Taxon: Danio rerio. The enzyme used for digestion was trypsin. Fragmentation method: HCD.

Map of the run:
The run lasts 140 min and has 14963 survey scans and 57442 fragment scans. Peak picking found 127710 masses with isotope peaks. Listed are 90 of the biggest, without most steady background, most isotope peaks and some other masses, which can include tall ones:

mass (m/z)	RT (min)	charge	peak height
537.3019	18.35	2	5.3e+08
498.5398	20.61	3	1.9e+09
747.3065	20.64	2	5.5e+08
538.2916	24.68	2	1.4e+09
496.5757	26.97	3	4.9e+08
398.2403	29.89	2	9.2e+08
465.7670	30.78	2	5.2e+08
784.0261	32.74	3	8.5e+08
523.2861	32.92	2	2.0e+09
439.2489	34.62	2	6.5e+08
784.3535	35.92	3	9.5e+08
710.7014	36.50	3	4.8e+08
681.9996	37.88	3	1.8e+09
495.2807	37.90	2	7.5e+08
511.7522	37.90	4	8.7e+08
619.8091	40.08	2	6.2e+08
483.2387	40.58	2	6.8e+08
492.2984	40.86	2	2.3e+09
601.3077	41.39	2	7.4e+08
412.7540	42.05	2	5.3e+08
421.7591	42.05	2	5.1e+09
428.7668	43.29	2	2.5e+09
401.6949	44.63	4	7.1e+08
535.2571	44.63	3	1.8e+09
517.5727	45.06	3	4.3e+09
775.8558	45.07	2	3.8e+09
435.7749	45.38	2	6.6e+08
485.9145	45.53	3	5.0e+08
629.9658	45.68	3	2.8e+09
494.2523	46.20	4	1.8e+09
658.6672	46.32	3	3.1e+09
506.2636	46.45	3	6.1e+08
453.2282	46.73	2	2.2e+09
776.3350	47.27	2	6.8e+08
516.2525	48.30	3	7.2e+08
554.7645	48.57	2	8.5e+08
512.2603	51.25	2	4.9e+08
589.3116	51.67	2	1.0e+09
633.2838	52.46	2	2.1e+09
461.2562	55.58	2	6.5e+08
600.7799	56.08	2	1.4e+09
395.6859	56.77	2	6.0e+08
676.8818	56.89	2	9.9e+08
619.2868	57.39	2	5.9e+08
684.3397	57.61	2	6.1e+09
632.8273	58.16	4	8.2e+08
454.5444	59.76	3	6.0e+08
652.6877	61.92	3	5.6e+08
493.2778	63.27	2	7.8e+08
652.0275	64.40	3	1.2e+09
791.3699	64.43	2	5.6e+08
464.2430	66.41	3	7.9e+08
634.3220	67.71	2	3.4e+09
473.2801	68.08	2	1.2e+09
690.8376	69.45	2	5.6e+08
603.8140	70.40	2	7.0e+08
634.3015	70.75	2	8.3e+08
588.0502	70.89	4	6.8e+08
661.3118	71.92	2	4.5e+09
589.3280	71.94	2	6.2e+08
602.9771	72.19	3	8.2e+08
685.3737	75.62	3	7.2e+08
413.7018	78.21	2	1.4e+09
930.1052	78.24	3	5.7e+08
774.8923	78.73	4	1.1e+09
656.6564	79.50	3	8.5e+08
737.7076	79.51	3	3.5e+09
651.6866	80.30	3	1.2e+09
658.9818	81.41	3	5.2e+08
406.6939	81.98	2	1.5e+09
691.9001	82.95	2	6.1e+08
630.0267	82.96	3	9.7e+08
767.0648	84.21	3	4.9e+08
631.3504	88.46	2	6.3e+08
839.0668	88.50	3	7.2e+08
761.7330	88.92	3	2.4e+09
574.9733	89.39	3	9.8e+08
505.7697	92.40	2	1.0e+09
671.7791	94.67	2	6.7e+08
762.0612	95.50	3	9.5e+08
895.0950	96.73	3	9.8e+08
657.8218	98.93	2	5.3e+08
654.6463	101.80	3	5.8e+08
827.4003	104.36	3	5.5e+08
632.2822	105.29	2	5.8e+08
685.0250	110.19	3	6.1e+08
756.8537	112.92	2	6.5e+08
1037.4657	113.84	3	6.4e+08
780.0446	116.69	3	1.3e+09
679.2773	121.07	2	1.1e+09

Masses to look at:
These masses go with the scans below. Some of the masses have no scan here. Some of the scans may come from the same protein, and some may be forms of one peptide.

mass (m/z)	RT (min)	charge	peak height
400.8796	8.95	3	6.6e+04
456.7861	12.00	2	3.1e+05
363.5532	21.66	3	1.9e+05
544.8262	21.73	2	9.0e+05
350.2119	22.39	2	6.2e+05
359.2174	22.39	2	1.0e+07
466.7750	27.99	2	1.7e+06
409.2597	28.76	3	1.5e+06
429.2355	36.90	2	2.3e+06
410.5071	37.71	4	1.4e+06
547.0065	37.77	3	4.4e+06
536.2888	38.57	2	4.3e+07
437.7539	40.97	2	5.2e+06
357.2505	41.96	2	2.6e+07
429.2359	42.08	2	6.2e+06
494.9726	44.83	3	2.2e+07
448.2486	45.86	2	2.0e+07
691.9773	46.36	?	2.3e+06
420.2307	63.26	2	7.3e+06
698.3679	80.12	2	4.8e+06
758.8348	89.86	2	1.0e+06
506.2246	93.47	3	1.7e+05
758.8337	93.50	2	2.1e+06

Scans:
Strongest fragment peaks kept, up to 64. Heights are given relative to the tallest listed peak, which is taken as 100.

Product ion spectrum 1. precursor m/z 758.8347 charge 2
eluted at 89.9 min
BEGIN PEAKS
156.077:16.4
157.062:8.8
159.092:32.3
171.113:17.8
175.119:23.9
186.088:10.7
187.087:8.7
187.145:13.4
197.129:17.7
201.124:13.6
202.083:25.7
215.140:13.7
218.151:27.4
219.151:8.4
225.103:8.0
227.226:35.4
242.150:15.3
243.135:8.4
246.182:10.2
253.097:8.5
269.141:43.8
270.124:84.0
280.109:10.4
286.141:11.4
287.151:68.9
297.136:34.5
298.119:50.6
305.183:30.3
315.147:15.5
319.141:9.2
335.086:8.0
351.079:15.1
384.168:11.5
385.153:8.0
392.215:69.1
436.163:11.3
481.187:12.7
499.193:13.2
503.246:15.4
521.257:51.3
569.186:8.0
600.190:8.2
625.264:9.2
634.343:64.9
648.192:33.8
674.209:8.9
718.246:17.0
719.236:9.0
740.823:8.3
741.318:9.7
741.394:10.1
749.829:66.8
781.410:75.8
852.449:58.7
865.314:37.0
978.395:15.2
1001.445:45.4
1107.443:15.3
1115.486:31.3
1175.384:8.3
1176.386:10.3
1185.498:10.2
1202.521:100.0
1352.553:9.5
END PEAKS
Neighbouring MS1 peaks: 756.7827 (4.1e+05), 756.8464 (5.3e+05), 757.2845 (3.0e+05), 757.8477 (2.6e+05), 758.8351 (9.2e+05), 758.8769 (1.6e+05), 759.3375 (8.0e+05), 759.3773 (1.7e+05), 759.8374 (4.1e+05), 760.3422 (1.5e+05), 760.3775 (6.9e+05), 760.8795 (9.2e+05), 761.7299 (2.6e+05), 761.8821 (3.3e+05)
Explained peaks:
m/z 1202.521: y11
m/z 781.410: y7
m/z 392.215: y4
m/z 287.151: a2
m/z 749.829: prec-H2O++
m/z 634.343: y6
m/z 852.449: y8
m/z 521.257: y5
m/z 298.119: b2-NH3
m/z 1001.445: y9
m/z 865.314: b7-H2O
m/z 297.136: b2-H2O
m/z 648.192: b5-NH3
m/z 159.092: imm. W
m/z 1115.486: y10
m/z 305.183: y3
m/z 218.151: y2
m/z 202.083: int. SN
m/z 718.246: b6-H2O
m/z 315.147: b2
m/z 503.246: y5-H2O
m/z 1107.443: b9-H2O
m/z 978.395: b8-H2O
m/z 351.079: int. SNC[+45.9877]
m/z 215.140: int. LE-CO
m/z 201.124: y2-NH3
m/z 499.193: b4-NH3
m/z 384.168: b3-H2O
m/z 1185.498: y11-NH3
m/z 1352.553: b12-H2O
m/z 719.236: b6-NH3
m/z 243.135: int. LE
m/z 335.086: int. NC[+45.9877]A
m/z 385.153: b3-NH3
Call: QWSNC[+45.9877]AFLESSAK (highly likely)

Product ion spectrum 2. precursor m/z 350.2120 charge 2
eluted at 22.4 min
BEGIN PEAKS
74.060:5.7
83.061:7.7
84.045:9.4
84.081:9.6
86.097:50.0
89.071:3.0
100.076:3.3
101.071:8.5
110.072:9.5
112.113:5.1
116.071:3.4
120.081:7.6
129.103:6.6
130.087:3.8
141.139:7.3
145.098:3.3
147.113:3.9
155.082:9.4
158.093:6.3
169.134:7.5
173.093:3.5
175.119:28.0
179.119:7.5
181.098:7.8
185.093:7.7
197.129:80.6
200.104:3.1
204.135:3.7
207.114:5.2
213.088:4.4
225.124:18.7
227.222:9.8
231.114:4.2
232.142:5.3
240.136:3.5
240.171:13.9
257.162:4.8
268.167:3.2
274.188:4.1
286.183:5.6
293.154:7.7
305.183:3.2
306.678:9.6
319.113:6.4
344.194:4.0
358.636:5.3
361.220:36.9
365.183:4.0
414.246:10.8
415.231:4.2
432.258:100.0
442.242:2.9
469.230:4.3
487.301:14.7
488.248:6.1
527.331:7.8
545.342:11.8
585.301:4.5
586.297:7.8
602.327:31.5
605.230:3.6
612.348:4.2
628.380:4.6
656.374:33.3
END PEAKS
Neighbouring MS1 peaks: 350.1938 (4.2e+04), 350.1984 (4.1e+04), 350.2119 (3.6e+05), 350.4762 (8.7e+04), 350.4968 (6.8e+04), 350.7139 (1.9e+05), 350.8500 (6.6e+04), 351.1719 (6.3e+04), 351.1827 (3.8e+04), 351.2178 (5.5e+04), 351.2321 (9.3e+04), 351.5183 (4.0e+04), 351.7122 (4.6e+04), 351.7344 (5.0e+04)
Explained peaks:
m/z 432.258: y4
m/z 197.129: int. T[-18.0106]L
m/z 86.097: imm. L/I
m/z 361.220: y3
m/z 175.119: y1
m/z 240.171: a3
m/z 545.342: y5
m/z 414.246: y4-H2O
m/z 155.082: b2
m/z 527.331: y5-H2O
m/z 179.119: int. T[-18.0106]L-H2O
m/z 169.134: int. T[-18.0106]L-CO
m/z 158.093: y1-NH3
m/z 257.162: y2-NH3
m/z 628.380: y6
m/z 415.231: y4-NH3
m/z 274.188: y2
m/z 344.194: y3-NH3
m/z 268.167: b3
Call: AT[-18.0106]LASVR (highly likely)

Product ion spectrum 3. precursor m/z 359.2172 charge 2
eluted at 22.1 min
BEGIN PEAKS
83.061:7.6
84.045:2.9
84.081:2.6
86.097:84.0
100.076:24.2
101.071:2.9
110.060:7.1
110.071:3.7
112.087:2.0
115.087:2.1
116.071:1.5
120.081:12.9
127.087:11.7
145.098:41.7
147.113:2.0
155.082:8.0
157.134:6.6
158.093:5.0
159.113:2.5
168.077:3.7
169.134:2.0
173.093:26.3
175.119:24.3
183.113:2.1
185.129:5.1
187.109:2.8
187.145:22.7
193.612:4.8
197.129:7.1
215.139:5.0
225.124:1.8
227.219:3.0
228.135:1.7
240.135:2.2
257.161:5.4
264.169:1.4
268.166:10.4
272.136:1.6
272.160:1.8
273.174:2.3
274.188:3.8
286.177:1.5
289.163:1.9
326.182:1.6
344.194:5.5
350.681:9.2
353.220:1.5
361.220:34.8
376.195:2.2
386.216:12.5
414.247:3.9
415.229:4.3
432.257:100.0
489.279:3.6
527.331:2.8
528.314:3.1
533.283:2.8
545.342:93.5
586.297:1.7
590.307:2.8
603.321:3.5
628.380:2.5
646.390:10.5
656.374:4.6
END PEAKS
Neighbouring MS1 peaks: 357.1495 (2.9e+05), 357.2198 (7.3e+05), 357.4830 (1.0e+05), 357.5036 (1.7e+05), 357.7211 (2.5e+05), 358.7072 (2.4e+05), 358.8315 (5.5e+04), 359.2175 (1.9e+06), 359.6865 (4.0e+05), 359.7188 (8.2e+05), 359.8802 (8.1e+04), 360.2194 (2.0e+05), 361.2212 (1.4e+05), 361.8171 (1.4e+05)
Relative to scan 2, the neutral mass is about 18.01 Da heavier. Shared peaks include scan 2's y1, y2, y3, y4 and y5. Shifted by that mass: that scan's b2 to 173.093, b3 to 286.177, y6 to 646.390.
Explained peaks:
m/z 432.257: y4
m/z 545.342: y5
m/z 86.097: imm. L/I
m/z 145.098: a2
m/z 361.220: y3
m/z 173.093: b2
m/z 175.119: y1
m/z 187.145: int. TL-CO
m/z 646.390: y6
m/z 268.166: b3-H2O
m/z 155.082: b2-H2O
m/z 197.129: int. TL-H2O
m/z 157.134: int. LA-CO
m/z 344.194: y3-NH3
m/z 257.161: y2-NH3
m/z 185.129: int. LA
m/z 215.139: int. TL
m/z 158.093: y1-NH3
m/z 415.229: y4-NH3
m/z 414.247: y4-H2O
m/z 274.188: y2
m/z 528.314: y5-NH3
m/z 527.331: y5-H2O
m/z 187.109: int. SV
m/z 628.380: y6-H2O
m/z 159.113: int. SV-CO
m/z 273.174: y5++
m/z 112.087: imm. R-NH3
m/z 272.160: int. LAS
m/z 286.177: b3
m/z 264.169: y5-H2O++
Call: ATLASVR (highly likely)

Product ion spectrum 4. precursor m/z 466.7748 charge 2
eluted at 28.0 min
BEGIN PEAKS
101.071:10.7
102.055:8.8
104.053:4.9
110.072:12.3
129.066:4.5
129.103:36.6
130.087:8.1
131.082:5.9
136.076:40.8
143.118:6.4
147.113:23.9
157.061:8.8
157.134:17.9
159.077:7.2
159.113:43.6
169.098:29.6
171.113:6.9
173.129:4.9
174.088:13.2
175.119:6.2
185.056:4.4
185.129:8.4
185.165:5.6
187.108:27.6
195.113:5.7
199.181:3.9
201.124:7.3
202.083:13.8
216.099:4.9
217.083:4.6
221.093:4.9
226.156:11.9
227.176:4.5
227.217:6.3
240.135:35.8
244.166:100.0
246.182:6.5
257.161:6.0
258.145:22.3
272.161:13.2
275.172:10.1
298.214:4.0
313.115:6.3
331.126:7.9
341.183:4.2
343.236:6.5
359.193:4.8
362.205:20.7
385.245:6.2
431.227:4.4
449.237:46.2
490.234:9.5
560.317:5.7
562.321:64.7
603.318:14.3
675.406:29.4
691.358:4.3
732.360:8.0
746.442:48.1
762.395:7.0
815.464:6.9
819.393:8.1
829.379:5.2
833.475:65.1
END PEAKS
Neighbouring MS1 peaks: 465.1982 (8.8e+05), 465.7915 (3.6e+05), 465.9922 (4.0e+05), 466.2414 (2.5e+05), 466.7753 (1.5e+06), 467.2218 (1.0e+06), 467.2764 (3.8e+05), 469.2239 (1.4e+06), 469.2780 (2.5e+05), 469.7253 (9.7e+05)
Explained peaks:
m/z 833.475: y8
m/z 562.321: y5
m/z 746.442: y7
m/z 449.237: y4
m/z 159.113: a2
m/z 129.103: y1-H2O
m/z 240.135: b3-H2O
m/z 169.098: b2-H2O
m/z 675.406: y6
m/z 187.108: b2
m/z 147.113: y1
m/z 258.145: b3
m/z 362.205: y3
m/z 157.134: int. AI-CO
m/z 272.161: int. SAI
m/z 101.071: imm. Q
m/z 275.172: y2
m/z 185.129: int. AI
m/z 130.087: y1-NH3
m/z 201.124: int. LS
m/z 159.077: int. SA
m/z 815.464: y8-H2O
m/z 385.245: int. SAIL
m/z 257.161: y2-H2O
m/z 131.082: int. SA-CO
m/z 216.099: int. SQ
m/z 173.129: int. LS-CO
m/z 227.176: int. IL
m/z 431.227: y4-H2O
m/z 298.214: int. AIL
m/z 199.181: int. IL-CO
Call: VSAILSSQK (almost certain)

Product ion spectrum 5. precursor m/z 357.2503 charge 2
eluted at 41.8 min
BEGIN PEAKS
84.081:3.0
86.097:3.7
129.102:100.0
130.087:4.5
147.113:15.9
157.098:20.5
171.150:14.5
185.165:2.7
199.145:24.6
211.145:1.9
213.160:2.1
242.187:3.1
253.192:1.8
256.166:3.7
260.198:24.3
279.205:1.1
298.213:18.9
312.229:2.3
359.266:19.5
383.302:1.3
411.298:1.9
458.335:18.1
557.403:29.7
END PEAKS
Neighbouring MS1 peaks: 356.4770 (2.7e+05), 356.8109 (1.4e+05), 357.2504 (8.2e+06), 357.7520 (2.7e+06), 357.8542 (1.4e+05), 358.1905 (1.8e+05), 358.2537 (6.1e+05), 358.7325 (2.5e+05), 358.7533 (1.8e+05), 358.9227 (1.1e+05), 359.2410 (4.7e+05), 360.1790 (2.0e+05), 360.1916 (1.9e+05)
Explained peaks:
m/z 129.102: a2
m/z 557.403: y5
m/z 199.145: int. VV
m/z 260.198: y2
m/z 157.098: b2
m/z 359.266: y3
m/z 298.213: int. VVV
m/z 458.335: y4
m/z 147.113: y1
m/z 171.150: int. VV-CO
m/z 130.087: y1-NH3
m/z 86.097: imm. L/I
m/z 256.166: b3
m/z 242.187: y2-H2O
m/z 84.081: imm. K-NH3
m/z 185.165: int. VL-CO
m/z 312.229: int. VVL
m/z 213.160: int. VL
m/z 411.298: int. VVVL
m/z 279.205: y5++
Call: GVVVVLK (almost certain)

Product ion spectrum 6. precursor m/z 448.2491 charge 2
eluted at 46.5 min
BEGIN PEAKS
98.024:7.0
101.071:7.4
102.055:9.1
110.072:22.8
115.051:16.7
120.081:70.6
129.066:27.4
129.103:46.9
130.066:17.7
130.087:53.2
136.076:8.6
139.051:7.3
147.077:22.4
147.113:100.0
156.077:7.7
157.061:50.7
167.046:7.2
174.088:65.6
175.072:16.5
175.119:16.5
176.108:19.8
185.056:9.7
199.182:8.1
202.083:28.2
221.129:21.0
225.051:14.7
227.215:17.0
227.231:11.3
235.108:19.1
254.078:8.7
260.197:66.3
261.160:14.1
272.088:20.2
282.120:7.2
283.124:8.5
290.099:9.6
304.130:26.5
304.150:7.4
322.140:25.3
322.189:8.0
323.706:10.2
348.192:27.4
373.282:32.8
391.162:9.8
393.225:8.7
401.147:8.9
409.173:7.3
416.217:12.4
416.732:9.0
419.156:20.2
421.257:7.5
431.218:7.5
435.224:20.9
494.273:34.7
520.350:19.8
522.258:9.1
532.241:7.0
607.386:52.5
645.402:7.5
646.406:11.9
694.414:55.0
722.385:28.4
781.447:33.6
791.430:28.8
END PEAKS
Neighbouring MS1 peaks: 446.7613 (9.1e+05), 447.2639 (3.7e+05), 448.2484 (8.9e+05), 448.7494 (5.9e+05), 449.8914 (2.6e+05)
Explained peaks:
m/z 147.113: y1
m/z 120.081: imm. F
m/z 260.197: y2
m/z 174.088: a2
m/z 694.414: y6
m/z 130.087: y1-NH3
m/z 607.386: y5
m/z 157.061: int. SS-H2O
m/z 129.103: y1-H2O
m/z 781.447: y7
m/z 373.282: y3
m/z 202.083: b2
m/z 348.192: int. SFL
m/z 304.130: int. SSF-H2O
m/z 322.140: int. SSF
m/z 147.077: int. SS-CO
m/z 435.224: int. SSFL
m/z 272.088: b3-NH3
m/z 520.350: y4
m/z 235.108: int. SF
m/z 175.072: int. SS
m/z 261.160: int. FL
m/z 185.056: b2-NH3
m/z 409.173: int. SSSF
Call: NSSSFLIK (almost certain)

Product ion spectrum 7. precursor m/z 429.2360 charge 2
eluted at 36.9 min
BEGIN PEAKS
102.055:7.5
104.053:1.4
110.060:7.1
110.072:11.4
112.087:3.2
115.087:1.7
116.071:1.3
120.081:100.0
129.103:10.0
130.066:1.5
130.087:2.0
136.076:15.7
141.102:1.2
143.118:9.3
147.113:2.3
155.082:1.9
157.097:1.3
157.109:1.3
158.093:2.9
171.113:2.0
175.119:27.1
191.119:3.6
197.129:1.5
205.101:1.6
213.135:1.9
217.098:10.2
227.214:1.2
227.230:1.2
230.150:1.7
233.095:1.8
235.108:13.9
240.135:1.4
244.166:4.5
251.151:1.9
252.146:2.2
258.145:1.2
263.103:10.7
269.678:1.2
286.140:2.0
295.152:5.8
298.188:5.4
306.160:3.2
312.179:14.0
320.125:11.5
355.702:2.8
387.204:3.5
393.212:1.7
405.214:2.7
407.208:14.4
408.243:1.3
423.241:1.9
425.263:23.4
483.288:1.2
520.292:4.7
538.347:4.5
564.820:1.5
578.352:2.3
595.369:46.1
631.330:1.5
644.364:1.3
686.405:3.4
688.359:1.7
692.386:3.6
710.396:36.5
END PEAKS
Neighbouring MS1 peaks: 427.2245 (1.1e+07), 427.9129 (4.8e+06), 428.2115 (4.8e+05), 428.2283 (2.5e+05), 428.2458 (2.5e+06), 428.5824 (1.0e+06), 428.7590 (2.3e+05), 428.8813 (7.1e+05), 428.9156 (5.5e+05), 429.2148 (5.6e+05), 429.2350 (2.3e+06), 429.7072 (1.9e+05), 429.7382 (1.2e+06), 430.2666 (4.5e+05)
Explained peaks:
m/z 120.081: imm. F
m/z 595.369: y5
m/z 710.396: y6
m/z 175.119: y1
m/z 425.263: y3
m/z 312.179: y2
m/z 235.108: a2
m/z 320.125: b3
m/z 110.072: imm. H
m/z 263.103: b2
m/z 143.118: int. GL-CO
m/z 295.152: y2-NH3
m/z 298.188: y5++
m/z 538.347: y4
m/z 112.087: imm. R-NH3
m/z 158.093: y1-NH3
m/z 355.702: y6++
m/z 286.140: int. N[+0.9840]GL
m/z 171.113: int. GL
m/z 251.151: int. IH
m/z 157.109: y1-H2O
m/z 269.678: y4++
Call: FN[+0.9840]GLIHR (almost certain)

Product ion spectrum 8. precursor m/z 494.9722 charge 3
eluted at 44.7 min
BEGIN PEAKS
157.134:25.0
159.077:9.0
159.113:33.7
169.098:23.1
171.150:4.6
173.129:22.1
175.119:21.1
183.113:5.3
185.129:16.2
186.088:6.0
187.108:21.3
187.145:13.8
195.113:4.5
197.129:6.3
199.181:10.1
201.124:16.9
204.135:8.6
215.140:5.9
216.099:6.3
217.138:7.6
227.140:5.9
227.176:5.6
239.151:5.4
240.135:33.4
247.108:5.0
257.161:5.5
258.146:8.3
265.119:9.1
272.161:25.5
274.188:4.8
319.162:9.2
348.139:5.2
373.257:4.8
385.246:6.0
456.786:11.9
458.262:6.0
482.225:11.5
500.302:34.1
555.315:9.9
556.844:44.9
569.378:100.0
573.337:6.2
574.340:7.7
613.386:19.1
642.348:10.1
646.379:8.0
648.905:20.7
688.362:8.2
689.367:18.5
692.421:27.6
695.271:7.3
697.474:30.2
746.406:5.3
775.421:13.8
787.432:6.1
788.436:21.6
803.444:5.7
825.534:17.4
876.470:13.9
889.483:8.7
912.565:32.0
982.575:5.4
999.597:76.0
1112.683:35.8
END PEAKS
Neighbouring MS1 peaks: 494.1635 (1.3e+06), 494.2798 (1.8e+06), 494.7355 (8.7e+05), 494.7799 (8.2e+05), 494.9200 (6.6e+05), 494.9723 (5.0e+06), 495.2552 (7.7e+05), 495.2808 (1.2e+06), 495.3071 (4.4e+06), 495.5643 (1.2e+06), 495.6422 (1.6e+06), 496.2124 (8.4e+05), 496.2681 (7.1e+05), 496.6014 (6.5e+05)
Compared with scan 4, this peptide measures about 550.36 Da heavier. Recurring here: that scan's b2 and b3. Moved by the same mass: scan 4's y1 to 697.474 (y6 here), y2 to 825.534 (y7 here), y3 to 912.565 (y8 here), y4 to 999.597 (y9 here), y5 to 1112.683 (y10 here).
Explained peaks:
m/z 569.378: y5
m/z 999.597: y9
m/z 556.844: y10++
m/z 1112.683: y10
m/z 500.302: y9++
m/z 159.113: a2
m/z 240.135: b3-H2O
m/z 912.565: y8
m/z 697.474: y6
m/z 692.421: y13++
m/z 272.161: int. SAI
m/z 157.134: int. AI-CO
m/z 169.098: b2-H2O
m/z 173.129: int. LS-CO
m/z 187.108: b2
m/z 175.119: y1
m/z 648.905: y12++
m/z 613.386: y11++
m/z 825.534: y7
m/z 201.124: int. LS
m/z 185.129: int. AI
m/z 456.786: y8++
m/z 199.181: int. IL-CO
m/z 159.077: int. SA
m/z 258.146: b3
m/z 197.129: int. PV
m/z 216.099: int. SQ
m/z 385.246: int. SAIL
m/z 227.176: int. IL
m/z 257.161: y2-NH3
m/z 982.575: y9-NH3
m/z 183.113: int. LS-H2O
m/z 274.188: y2
m/z 373.257: y3
Call: VSAILSSQKPVVVR (almost certain)

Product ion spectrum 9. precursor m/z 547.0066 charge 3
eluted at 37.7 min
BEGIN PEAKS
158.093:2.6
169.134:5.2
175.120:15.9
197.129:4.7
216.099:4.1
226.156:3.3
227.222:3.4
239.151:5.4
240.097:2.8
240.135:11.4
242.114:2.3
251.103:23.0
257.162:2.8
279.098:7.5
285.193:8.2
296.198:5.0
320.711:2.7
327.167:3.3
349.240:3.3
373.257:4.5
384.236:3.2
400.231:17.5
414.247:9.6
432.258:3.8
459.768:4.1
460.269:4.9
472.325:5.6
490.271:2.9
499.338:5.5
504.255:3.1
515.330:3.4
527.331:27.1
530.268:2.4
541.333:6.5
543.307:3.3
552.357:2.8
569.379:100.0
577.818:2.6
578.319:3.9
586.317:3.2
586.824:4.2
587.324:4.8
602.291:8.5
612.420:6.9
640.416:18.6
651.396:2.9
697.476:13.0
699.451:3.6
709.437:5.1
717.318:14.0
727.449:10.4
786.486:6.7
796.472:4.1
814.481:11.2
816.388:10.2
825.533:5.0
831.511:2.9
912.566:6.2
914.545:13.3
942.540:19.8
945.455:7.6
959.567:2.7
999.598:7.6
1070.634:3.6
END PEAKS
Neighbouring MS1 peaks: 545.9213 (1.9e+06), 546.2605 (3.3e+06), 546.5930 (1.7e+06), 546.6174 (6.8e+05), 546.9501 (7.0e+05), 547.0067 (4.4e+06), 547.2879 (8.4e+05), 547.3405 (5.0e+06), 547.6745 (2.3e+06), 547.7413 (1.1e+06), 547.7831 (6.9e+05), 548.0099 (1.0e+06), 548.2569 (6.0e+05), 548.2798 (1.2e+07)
Against scan 8, the neutral mass is about 156.10 Da heavier. The peaks in common include scan 8's y1, y3, y5, y6, y7, y8 and y9. Moved by the same mass: that scan's b3 to 414.247 (b4 here).
Explained peaks:
m/z 569.379: y5
m/z 527.331: b5
m/z 942.540: b9
m/z 640.416: b6
m/z 175.120: y1
m/z 914.545: a9
m/z 697.476: y6
m/z 814.481: b8
m/z 727.449: b7
m/z 414.247: b4
m/z 285.193: y5++
m/z 999.598: y9
m/z 612.420: a6
m/z 786.486: a8
m/z 541.333: prec-NH3+++
m/z 912.566: y8
m/z 472.325: y4
m/z 499.338: a5
m/z 239.151: b2-NH3
m/z 169.134: int. PV-CO
m/z 709.437: b7-H2O
m/z 825.533: y7
m/z 296.198: int. PVV
m/z 197.129: int. PV
m/z 373.257: y3
m/z 216.099: int. SQ
m/z 796.472: b8-H2O
m/z 1070.634: b10
m/z 699.451: a7
m/z 226.156: int. KP
m/z 349.240: y6++
m/z 552.357: y5-NH3
m/z 257.162: y2-NH3
m/z 320.711: b6++
m/z 158.093: y1-NH3
Call: RVSAILSSQKPVVVR (almost certain)

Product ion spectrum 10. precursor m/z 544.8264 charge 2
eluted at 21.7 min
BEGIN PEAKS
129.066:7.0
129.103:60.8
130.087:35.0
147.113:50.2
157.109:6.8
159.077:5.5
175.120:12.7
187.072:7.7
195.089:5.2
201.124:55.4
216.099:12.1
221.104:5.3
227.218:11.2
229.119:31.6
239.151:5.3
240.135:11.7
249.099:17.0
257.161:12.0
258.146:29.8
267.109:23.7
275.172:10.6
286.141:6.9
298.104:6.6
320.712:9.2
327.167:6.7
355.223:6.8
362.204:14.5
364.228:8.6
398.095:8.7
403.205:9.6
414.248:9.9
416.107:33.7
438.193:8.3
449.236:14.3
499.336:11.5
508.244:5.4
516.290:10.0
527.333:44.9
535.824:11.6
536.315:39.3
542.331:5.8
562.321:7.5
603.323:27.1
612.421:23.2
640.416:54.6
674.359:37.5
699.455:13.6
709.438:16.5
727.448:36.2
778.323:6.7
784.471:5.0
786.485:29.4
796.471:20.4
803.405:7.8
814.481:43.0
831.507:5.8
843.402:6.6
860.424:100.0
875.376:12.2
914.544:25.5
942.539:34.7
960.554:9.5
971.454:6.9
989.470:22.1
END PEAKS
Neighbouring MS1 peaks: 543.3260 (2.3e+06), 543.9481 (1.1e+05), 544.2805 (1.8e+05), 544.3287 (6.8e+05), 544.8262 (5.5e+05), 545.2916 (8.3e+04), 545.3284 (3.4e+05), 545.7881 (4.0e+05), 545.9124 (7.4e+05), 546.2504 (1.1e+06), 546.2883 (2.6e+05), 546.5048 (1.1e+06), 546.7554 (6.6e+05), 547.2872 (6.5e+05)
Relative to scan 4, this peptide measures about 156.10 Da heavier. The peaks in common include scan 4's y1, y2, y3, y4 and y5. Shifted by that mass: scan 4's b3 to 414.248 (b4 here).
Explained peaks:
m/z 129.103: y1-H2O
m/z 201.124: int. LS
m/z 640.416: b6
m/z 147.113: y1
m/z 527.333: b5
m/z 814.481: b8
m/z 536.315: prec-NH3++
m/z 727.448: b7
m/z 130.087: y1-NH3
m/z 942.539: b9
m/z 258.146: y2-NH3
m/z 786.485: a8
m/z 914.544: a9
m/z 612.421: a6
m/z 796.471: b8-H2O
m/z 709.438: b7-H2O
m/z 362.204: y3
m/z 449.236: y4
m/z 699.455: a7
m/z 216.099: int. SQ
m/z 257.161: y2-H2O
m/z 535.824: prec-H2O++
m/z 499.336: a5
m/z 275.172: y2
m/z 414.248: b4
m/z 320.712: b6++
m/z 364.228: b7++
m/z 562.321: y5
m/z 355.223: b7-H2O++
m/z 159.077: int. SA
m/z 239.151: b2-NH3
Call: RVSAILSSQK (almost certain)

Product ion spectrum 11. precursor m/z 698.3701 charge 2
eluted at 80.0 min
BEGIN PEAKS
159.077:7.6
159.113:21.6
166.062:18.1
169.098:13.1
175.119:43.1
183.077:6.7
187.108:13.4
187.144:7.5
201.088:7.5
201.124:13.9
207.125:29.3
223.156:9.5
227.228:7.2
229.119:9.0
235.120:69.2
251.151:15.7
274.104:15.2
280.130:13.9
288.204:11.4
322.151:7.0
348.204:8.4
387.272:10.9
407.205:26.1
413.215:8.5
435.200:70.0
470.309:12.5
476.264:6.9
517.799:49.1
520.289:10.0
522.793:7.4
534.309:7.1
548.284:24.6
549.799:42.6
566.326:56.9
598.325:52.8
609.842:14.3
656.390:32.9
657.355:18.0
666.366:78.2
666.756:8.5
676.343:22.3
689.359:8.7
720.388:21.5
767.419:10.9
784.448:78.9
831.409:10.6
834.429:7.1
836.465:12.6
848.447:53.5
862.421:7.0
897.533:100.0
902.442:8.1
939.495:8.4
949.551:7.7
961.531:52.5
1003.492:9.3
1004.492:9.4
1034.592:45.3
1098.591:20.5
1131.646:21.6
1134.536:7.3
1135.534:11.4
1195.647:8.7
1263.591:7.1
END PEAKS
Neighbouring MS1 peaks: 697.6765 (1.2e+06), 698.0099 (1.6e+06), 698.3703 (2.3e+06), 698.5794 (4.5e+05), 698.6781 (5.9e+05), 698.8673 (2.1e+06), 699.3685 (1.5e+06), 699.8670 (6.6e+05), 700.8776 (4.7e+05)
Explained peaks:
m/z 897.533: y7-CH4SO
m/z 784.448: y6-CH4SO
m/z 666.366: prec-CH4SO++
m/z 435.200: b4
m/z 566.326: y9-CH4SO++
m/z 848.447: y6
m/z 598.325: y9++
m/z 961.531: y7
m/z 517.799: y8-CH4SO++
m/z 1034.592: y8-CH4SO
m/z 175.119: y1
m/z 549.799: y8++
m/z 656.390: y5-CH4SO
m/z 407.205: a4
m/z 548.284: b5
m/z 676.343: b6
m/z 1131.646: y9-CH4SO
m/z 720.388: y5
m/z 1098.591: y8
m/z 280.130: b3-H2O
m/z 470.309: y4-CH4SO
m/z 288.204: y2
m/z 387.272: y3
m/z 520.289: a5
m/z 689.359: prec-H2O++
m/z 1195.647: y9
m/z 348.204: int. PHL
m/z 201.088: b2
m/z 834.429: a7
m/z 534.309: y4
m/z 862.421: b7
m/z 322.151: int. SPH
m/z 476.264: int. PHLQ
m/z 183.077: b2-H2O
Call: [+42.0106]-ASPHLQWM[+15.9949]VIR (highly likely)
Probable co-eluting peptide: VSADLETIQMTASLAM[+15.9949]HEK [z=3] - b2 187.108, y3 413.215, y7 831.409, y8 902.442, y9 1003.492, y10 1134.536

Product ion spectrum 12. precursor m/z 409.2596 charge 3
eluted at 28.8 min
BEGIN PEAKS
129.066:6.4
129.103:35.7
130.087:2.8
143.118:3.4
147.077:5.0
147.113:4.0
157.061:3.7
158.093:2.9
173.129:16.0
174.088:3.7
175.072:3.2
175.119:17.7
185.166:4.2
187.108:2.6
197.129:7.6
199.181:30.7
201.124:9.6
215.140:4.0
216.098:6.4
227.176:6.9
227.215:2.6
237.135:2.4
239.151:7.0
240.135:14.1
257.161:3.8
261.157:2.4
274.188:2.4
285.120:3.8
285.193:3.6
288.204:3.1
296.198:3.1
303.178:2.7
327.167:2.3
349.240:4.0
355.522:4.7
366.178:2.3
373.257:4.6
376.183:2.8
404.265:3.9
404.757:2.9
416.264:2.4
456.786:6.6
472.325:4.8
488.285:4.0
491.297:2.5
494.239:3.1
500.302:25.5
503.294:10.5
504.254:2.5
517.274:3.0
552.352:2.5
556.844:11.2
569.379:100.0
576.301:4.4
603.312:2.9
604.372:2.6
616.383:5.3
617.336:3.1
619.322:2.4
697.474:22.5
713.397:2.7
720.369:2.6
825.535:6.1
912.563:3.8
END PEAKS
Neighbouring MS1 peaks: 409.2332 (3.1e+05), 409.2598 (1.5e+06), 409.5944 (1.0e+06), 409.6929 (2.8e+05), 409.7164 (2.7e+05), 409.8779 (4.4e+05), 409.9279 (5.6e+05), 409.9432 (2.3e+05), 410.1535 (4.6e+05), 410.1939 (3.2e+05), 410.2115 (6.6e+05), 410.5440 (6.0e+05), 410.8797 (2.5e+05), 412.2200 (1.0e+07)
Compared with scan 8, the neutral mass is about 257.14 Da lighter. Shared peaks include scan 8's y3, y5, y6, y7, y8, y8++, y9++ and y10++.
Explained peaks:
m/z 569.379: y5
m/z 199.181: a2
m/z 500.302: y9++
m/z 697.474: y6
m/z 175.119: y1
m/z 173.129: int. LS-CO
m/z 556.844: y10++
m/z 201.124: int. LS
m/z 197.129: int. PV
m/z 227.176: b2
m/z 456.786: y8++
m/z 216.098: int. SQ
m/z 825.535: y7
m/z 147.077: int. SS-CO
m/z 472.325: y4
m/z 373.257: y3
m/z 349.240: y6++
m/z 912.563: y8
m/z 257.161: y2-NH3
m/z 157.061: int. SS-H2O
m/z 285.193: y5++
m/z 175.072: int. SS
m/z 296.198: b3-H2O
m/z 404.757: y7-NH3++
m/z 158.093: y1-NH3
m/z 552.352: y5-NH3
m/z 491.297: y9-H2O++
m/z 274.188: y2
Call: ILSSQKPVVVR (almost certain)

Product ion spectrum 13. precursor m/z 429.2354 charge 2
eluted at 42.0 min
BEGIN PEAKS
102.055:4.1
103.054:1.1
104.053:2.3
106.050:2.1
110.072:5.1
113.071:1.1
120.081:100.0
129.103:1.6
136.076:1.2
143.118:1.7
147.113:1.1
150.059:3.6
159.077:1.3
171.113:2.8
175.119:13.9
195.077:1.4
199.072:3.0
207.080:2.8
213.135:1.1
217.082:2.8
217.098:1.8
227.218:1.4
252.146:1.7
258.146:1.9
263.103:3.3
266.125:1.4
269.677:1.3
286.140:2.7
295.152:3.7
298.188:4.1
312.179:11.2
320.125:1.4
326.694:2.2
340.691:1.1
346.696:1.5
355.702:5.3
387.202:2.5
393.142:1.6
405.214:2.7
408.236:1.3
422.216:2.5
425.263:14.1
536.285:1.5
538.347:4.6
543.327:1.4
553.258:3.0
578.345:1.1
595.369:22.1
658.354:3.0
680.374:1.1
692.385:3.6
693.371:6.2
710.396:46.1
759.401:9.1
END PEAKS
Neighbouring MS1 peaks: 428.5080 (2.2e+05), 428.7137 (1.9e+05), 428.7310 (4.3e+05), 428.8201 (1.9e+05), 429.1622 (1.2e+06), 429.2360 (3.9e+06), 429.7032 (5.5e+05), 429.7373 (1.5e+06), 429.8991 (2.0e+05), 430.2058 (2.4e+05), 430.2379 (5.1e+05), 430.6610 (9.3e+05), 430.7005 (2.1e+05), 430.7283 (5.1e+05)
The same precursor as scan 7, but 5 min later. Recurring here: that scan's y2, y3, y4, y4++, y5, y5++, y6 and y6++.
Explained peaks:
m/z 120.081: imm. F
m/z 710.396: y6
m/z 595.369: y5
m/z 425.263: y3
m/z 175.119: y1
m/z 312.179: y2
m/z 693.371: y6-NH3
m/z 355.702: y6++
m/z 110.072: imm. H
m/z 538.347: y4
m/z 298.188: y5++
m/z 295.152: y2-NH3
m/z 263.103: b2
m/z 171.113: int. GL
m/z 286.140: int. N[+0.9840]GL
m/z 143.118: int. GL-CO
m/z 320.125: b3
m/z 269.677: y4++
m/z 408.236: y3-NH3
m/z 578.345: y5-NH3
Call: FN[+0.9840]GLIHR (almost certain)

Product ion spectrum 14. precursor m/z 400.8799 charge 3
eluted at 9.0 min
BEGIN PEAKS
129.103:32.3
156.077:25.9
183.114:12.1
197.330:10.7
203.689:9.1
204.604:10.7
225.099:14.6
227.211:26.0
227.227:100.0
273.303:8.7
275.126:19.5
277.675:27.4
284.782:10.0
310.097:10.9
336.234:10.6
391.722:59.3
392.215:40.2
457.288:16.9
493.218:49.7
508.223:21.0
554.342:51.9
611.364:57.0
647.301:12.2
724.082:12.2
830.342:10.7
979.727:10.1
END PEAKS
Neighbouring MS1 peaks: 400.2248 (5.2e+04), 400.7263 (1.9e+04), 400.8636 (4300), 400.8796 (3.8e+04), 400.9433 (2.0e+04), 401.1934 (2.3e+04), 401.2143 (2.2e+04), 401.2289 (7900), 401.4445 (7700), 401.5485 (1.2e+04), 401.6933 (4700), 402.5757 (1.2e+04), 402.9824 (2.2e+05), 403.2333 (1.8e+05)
Explained peaks:
m/z 611.364: y6
m/z 554.342: y5
m/z 493.218: b6
m/z 129.103: y1-H2O
m/z 277.675: y5++
m/z 457.288: y4
Call: GSHGPGPGPGRPK (highly likely)

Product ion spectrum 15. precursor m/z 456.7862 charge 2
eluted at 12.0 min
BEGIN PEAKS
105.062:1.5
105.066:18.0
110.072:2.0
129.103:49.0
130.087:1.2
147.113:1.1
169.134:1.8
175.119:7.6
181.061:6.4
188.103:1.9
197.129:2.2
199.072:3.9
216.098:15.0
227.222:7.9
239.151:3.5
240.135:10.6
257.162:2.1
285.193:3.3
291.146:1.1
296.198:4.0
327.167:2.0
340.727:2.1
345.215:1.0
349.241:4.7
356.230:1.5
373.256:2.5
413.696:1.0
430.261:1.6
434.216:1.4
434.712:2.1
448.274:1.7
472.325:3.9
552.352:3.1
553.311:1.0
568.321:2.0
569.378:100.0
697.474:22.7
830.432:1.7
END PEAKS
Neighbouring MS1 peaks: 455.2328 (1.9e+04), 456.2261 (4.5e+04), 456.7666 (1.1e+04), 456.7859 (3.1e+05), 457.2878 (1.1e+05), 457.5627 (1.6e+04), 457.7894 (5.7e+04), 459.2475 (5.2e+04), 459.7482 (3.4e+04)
Relative to scan 12, this peptide measures about 313.20 Da lighter. Recurring here: scan 12's y1, y3, y4, y5, y5++, y6 and y6++.
Explained peaks:
m/z 569.378: y5
m/z 697.474: y6
m/z 216.098: b2
m/z 175.119: y1
m/z 349.241: y6++
m/z 296.198: int. PVV
m/z 199.072: b2-NH3
m/z 472.325: y4
m/z 285.193: y5++
m/z 552.352: y5-NH3
m/z 373.256: y3
m/z 197.129: int. PV
m/z 340.727: y6-NH3++
m/z 257.162: y2-NH3
m/z 327.167: b3-NH3
m/z 188.103: a2
m/z 169.134: int. PV-CO
m/z 448.274: prec-NH3++
m/z 356.230: y3-NH3
Call: SQKPVVVR (almost certain)

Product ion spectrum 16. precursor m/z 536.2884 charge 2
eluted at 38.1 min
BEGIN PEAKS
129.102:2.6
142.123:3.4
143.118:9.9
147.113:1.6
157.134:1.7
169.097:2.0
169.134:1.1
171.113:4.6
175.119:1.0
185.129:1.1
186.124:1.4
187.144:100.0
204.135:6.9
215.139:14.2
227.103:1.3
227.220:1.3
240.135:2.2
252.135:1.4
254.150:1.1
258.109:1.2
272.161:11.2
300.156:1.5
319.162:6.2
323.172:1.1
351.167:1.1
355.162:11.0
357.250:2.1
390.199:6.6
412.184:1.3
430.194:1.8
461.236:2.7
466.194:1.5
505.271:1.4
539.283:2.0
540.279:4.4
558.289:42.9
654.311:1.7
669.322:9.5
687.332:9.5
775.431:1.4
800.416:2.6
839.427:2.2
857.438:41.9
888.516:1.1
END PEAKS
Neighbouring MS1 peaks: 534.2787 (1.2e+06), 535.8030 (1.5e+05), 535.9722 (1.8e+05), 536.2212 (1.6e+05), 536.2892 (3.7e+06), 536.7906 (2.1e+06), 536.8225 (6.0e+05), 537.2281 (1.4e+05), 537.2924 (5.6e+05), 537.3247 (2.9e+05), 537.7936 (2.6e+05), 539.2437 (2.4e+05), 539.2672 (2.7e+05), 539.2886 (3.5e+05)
Explained peaks:
m/z 187.144: a2
m/z 558.289: y6
m/z 857.438: y9
m/z 215.139: b2
m/z 272.161: b3
m/z 355.162: int. PAAD
m/z 143.118: int. IG-CO
m/z 687.332: y7
m/z 669.322: y7-H2O
m/z 204.135: y2
m/z 390.199: y4
m/z 319.162: y3
m/z 171.113: int. IG
m/z 540.279: y6-H2O
m/z 461.236: y5
m/z 129.102: y1-H2O
m/z 800.416: y8
m/z 240.135: int. PAA
m/z 839.427: y9-H2O
m/z 169.097: int. PA
m/z 147.113: y1
m/z 300.156: int. GIE
m/z 186.124: y2-H2O
m/z 227.103: int. EP
m/z 412.184: int. PAADG
m/z 258.109: int. AAD
m/z 254.150: b3-H2O
Call: TIGIEPAADGK (almost certain)

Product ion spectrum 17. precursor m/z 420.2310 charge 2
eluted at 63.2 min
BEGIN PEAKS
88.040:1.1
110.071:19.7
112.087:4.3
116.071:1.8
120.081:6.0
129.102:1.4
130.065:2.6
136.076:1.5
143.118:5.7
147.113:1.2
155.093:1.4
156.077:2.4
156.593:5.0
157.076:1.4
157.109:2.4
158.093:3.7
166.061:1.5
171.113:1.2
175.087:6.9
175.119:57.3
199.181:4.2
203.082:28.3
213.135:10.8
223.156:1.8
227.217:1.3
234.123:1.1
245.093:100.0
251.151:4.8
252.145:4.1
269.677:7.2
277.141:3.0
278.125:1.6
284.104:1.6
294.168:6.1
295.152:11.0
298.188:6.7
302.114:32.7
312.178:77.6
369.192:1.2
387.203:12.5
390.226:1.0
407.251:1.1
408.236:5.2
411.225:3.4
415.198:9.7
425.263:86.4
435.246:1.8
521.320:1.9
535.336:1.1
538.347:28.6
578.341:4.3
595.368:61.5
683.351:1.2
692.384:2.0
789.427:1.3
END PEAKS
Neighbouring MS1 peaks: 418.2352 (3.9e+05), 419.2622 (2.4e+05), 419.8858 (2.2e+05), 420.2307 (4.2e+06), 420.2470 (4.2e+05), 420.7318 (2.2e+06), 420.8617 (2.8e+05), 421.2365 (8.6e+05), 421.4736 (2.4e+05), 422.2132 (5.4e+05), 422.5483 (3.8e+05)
Against scan 13, this peptide measures about 18.01 Da lighter. Recurring here: that scan's y1, y2, y3, y4, y4++, y5 and y5++. Shifted by that mass: that scan's b2 to 245.093, b3 to 302.114, y6 to 692.384.
Explained peaks:
m/z 245.093: b2
m/z 425.263: y3
m/z 312.178: y2
m/z 595.368: y5
m/z 175.119: y1
m/z 302.114: b3
m/z 538.347: y4
m/z 110.071: imm. H
m/z 387.203: a4
m/z 295.152: y2-NH3
m/z 415.198: b4
m/z 269.677: y4++
m/z 298.188: y5++
m/z 294.168: y2-H2O
m/z 120.081: imm. F
m/z 143.118: int. GL-CO
m/z 408.236: y3-NH3
m/z 251.151: int. IH
m/z 578.341: y5-NH3
m/z 112.087: imm. R-NH3
m/z 158.093: y1-NH3
m/z 411.225: prec-H2O++
m/z 157.109: y1-H2O
m/z 692.384: y6
m/z 521.320: y4-NH3
m/z 223.156: int. IH-CO
m/z 284.104: b3-H2O
m/z 171.113: int. GL
m/z 407.251: y3-H2O
Call: FN[-17.0265]GLIHR (more likely than not)

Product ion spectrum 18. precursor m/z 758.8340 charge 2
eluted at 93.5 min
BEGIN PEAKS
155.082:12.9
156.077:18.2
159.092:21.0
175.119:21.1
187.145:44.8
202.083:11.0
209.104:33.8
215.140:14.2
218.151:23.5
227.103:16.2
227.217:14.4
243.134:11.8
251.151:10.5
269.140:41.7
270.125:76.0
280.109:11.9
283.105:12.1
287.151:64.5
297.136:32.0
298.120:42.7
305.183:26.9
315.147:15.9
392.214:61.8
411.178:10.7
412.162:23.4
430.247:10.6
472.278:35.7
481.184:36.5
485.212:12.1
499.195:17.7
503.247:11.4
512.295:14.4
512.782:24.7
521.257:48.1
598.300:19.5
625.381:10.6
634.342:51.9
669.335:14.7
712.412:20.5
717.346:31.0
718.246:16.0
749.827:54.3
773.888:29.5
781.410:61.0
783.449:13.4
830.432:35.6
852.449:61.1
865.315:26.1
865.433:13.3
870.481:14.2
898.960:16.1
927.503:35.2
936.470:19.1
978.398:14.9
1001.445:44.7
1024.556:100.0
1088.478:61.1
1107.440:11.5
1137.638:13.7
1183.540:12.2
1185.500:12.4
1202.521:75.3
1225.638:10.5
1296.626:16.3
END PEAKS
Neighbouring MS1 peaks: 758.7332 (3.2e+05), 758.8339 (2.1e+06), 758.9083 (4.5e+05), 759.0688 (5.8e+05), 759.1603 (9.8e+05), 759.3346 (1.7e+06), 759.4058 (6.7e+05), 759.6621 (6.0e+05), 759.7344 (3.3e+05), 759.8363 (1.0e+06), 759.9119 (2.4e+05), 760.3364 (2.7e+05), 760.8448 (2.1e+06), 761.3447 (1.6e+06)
Explained peaks:
m/z 1202.521: y11
m/z 287.151: a2
m/z 392.214: y4
m/z 852.449: y8
m/z 1088.478: y10
m/z 781.410: y7
m/z 749.827: prec-H2O++
m/z 634.342: y6
m/z 521.257: y5
m/z 1001.445: y9
m/z 298.120: b2-NH3
m/z 297.136: b2-H2O
m/z 305.183: y3
m/z 865.315: b7-H2O
m/z 218.151: y2
m/z 412.162: b3-NH3
m/z 159.092: imm. W
m/z 499.195: b4-NH3
m/z 718.246: b6-H2O
m/z 315.147: b2
m/z 978.398: b8-H2O
m/z 215.140: int. LE-CO
m/z 1185.500: y11-NH3
m/z 243.134: int. LE
m/z 1107.440: b9-H2O
m/z 503.247: y5-H2O
m/z 202.083: int. NS
m/z 411.178: b3-H2O
Call: QWNSC[+45.9877]AFLESSAK (highly likely)

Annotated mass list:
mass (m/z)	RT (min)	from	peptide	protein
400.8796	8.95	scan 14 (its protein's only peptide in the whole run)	GSHGPGPGPGRPK	tada3 (rests on one peptide)
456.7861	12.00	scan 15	SQKPVVVR	rpl28
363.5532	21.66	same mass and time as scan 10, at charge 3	RVSAILSSQK	rpl28
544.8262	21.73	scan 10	RVSAILSSQK	rpl28
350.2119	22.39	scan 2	AT[-18.0106]LASVR	rpl28
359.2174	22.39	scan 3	ATLASVR	rpl28
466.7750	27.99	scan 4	VSAILSSQK	rpl28
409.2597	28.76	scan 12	ILSSQKPVVVR	rpl28
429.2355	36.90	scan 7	FN[+0.9840]GLIHR	rpl28
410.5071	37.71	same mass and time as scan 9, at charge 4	RVSAILSSQKPVVVR	rpl28
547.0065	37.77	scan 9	RVSAILSSQKPVVVR	rpl28
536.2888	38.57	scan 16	TIGIEPAADGK	rpl28
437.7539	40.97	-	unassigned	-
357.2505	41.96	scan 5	GVVVVLK	rpl28
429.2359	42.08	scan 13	FN[+0.9840]GLIHR	rpl28
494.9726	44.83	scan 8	VSAILSSQKPVVVR	rpl28
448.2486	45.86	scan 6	NSSSFLIK	rpl28
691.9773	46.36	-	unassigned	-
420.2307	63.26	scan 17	FN[-17.0265]GLIHR (uncertain)	rpl28, if the peptide is right
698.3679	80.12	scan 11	[+42.0106]-ASPHLQWM[+15.9949]VIR	rpl28
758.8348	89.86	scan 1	QWSNC[+45.9877]AFLESSAK	a variant or close relative of rap1b
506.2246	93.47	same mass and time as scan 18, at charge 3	QWNSC[+45.9877]AFLESSAK	rap1b
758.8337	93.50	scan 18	QWNSC[+45.9877]AFLESSAK	rap1b

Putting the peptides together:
- Scans 1 and 18: 2 peptides of Ras-related protein Rap-1b (rap1b, Q6TEN1) or of its close relatives.
- Scans 2, 3, 4, 5, 6, 7, 8, 9, 10, 11, 12, 13, 15 and 16: 12 peptides of Large ribosomal subunit protein eL28 (rpl28, A0A286YBP4). These scans cover residues 15-33, 54-60, 62-79, 102-108 and 127-141 of its 151 residues. Scan 17 may belong here too.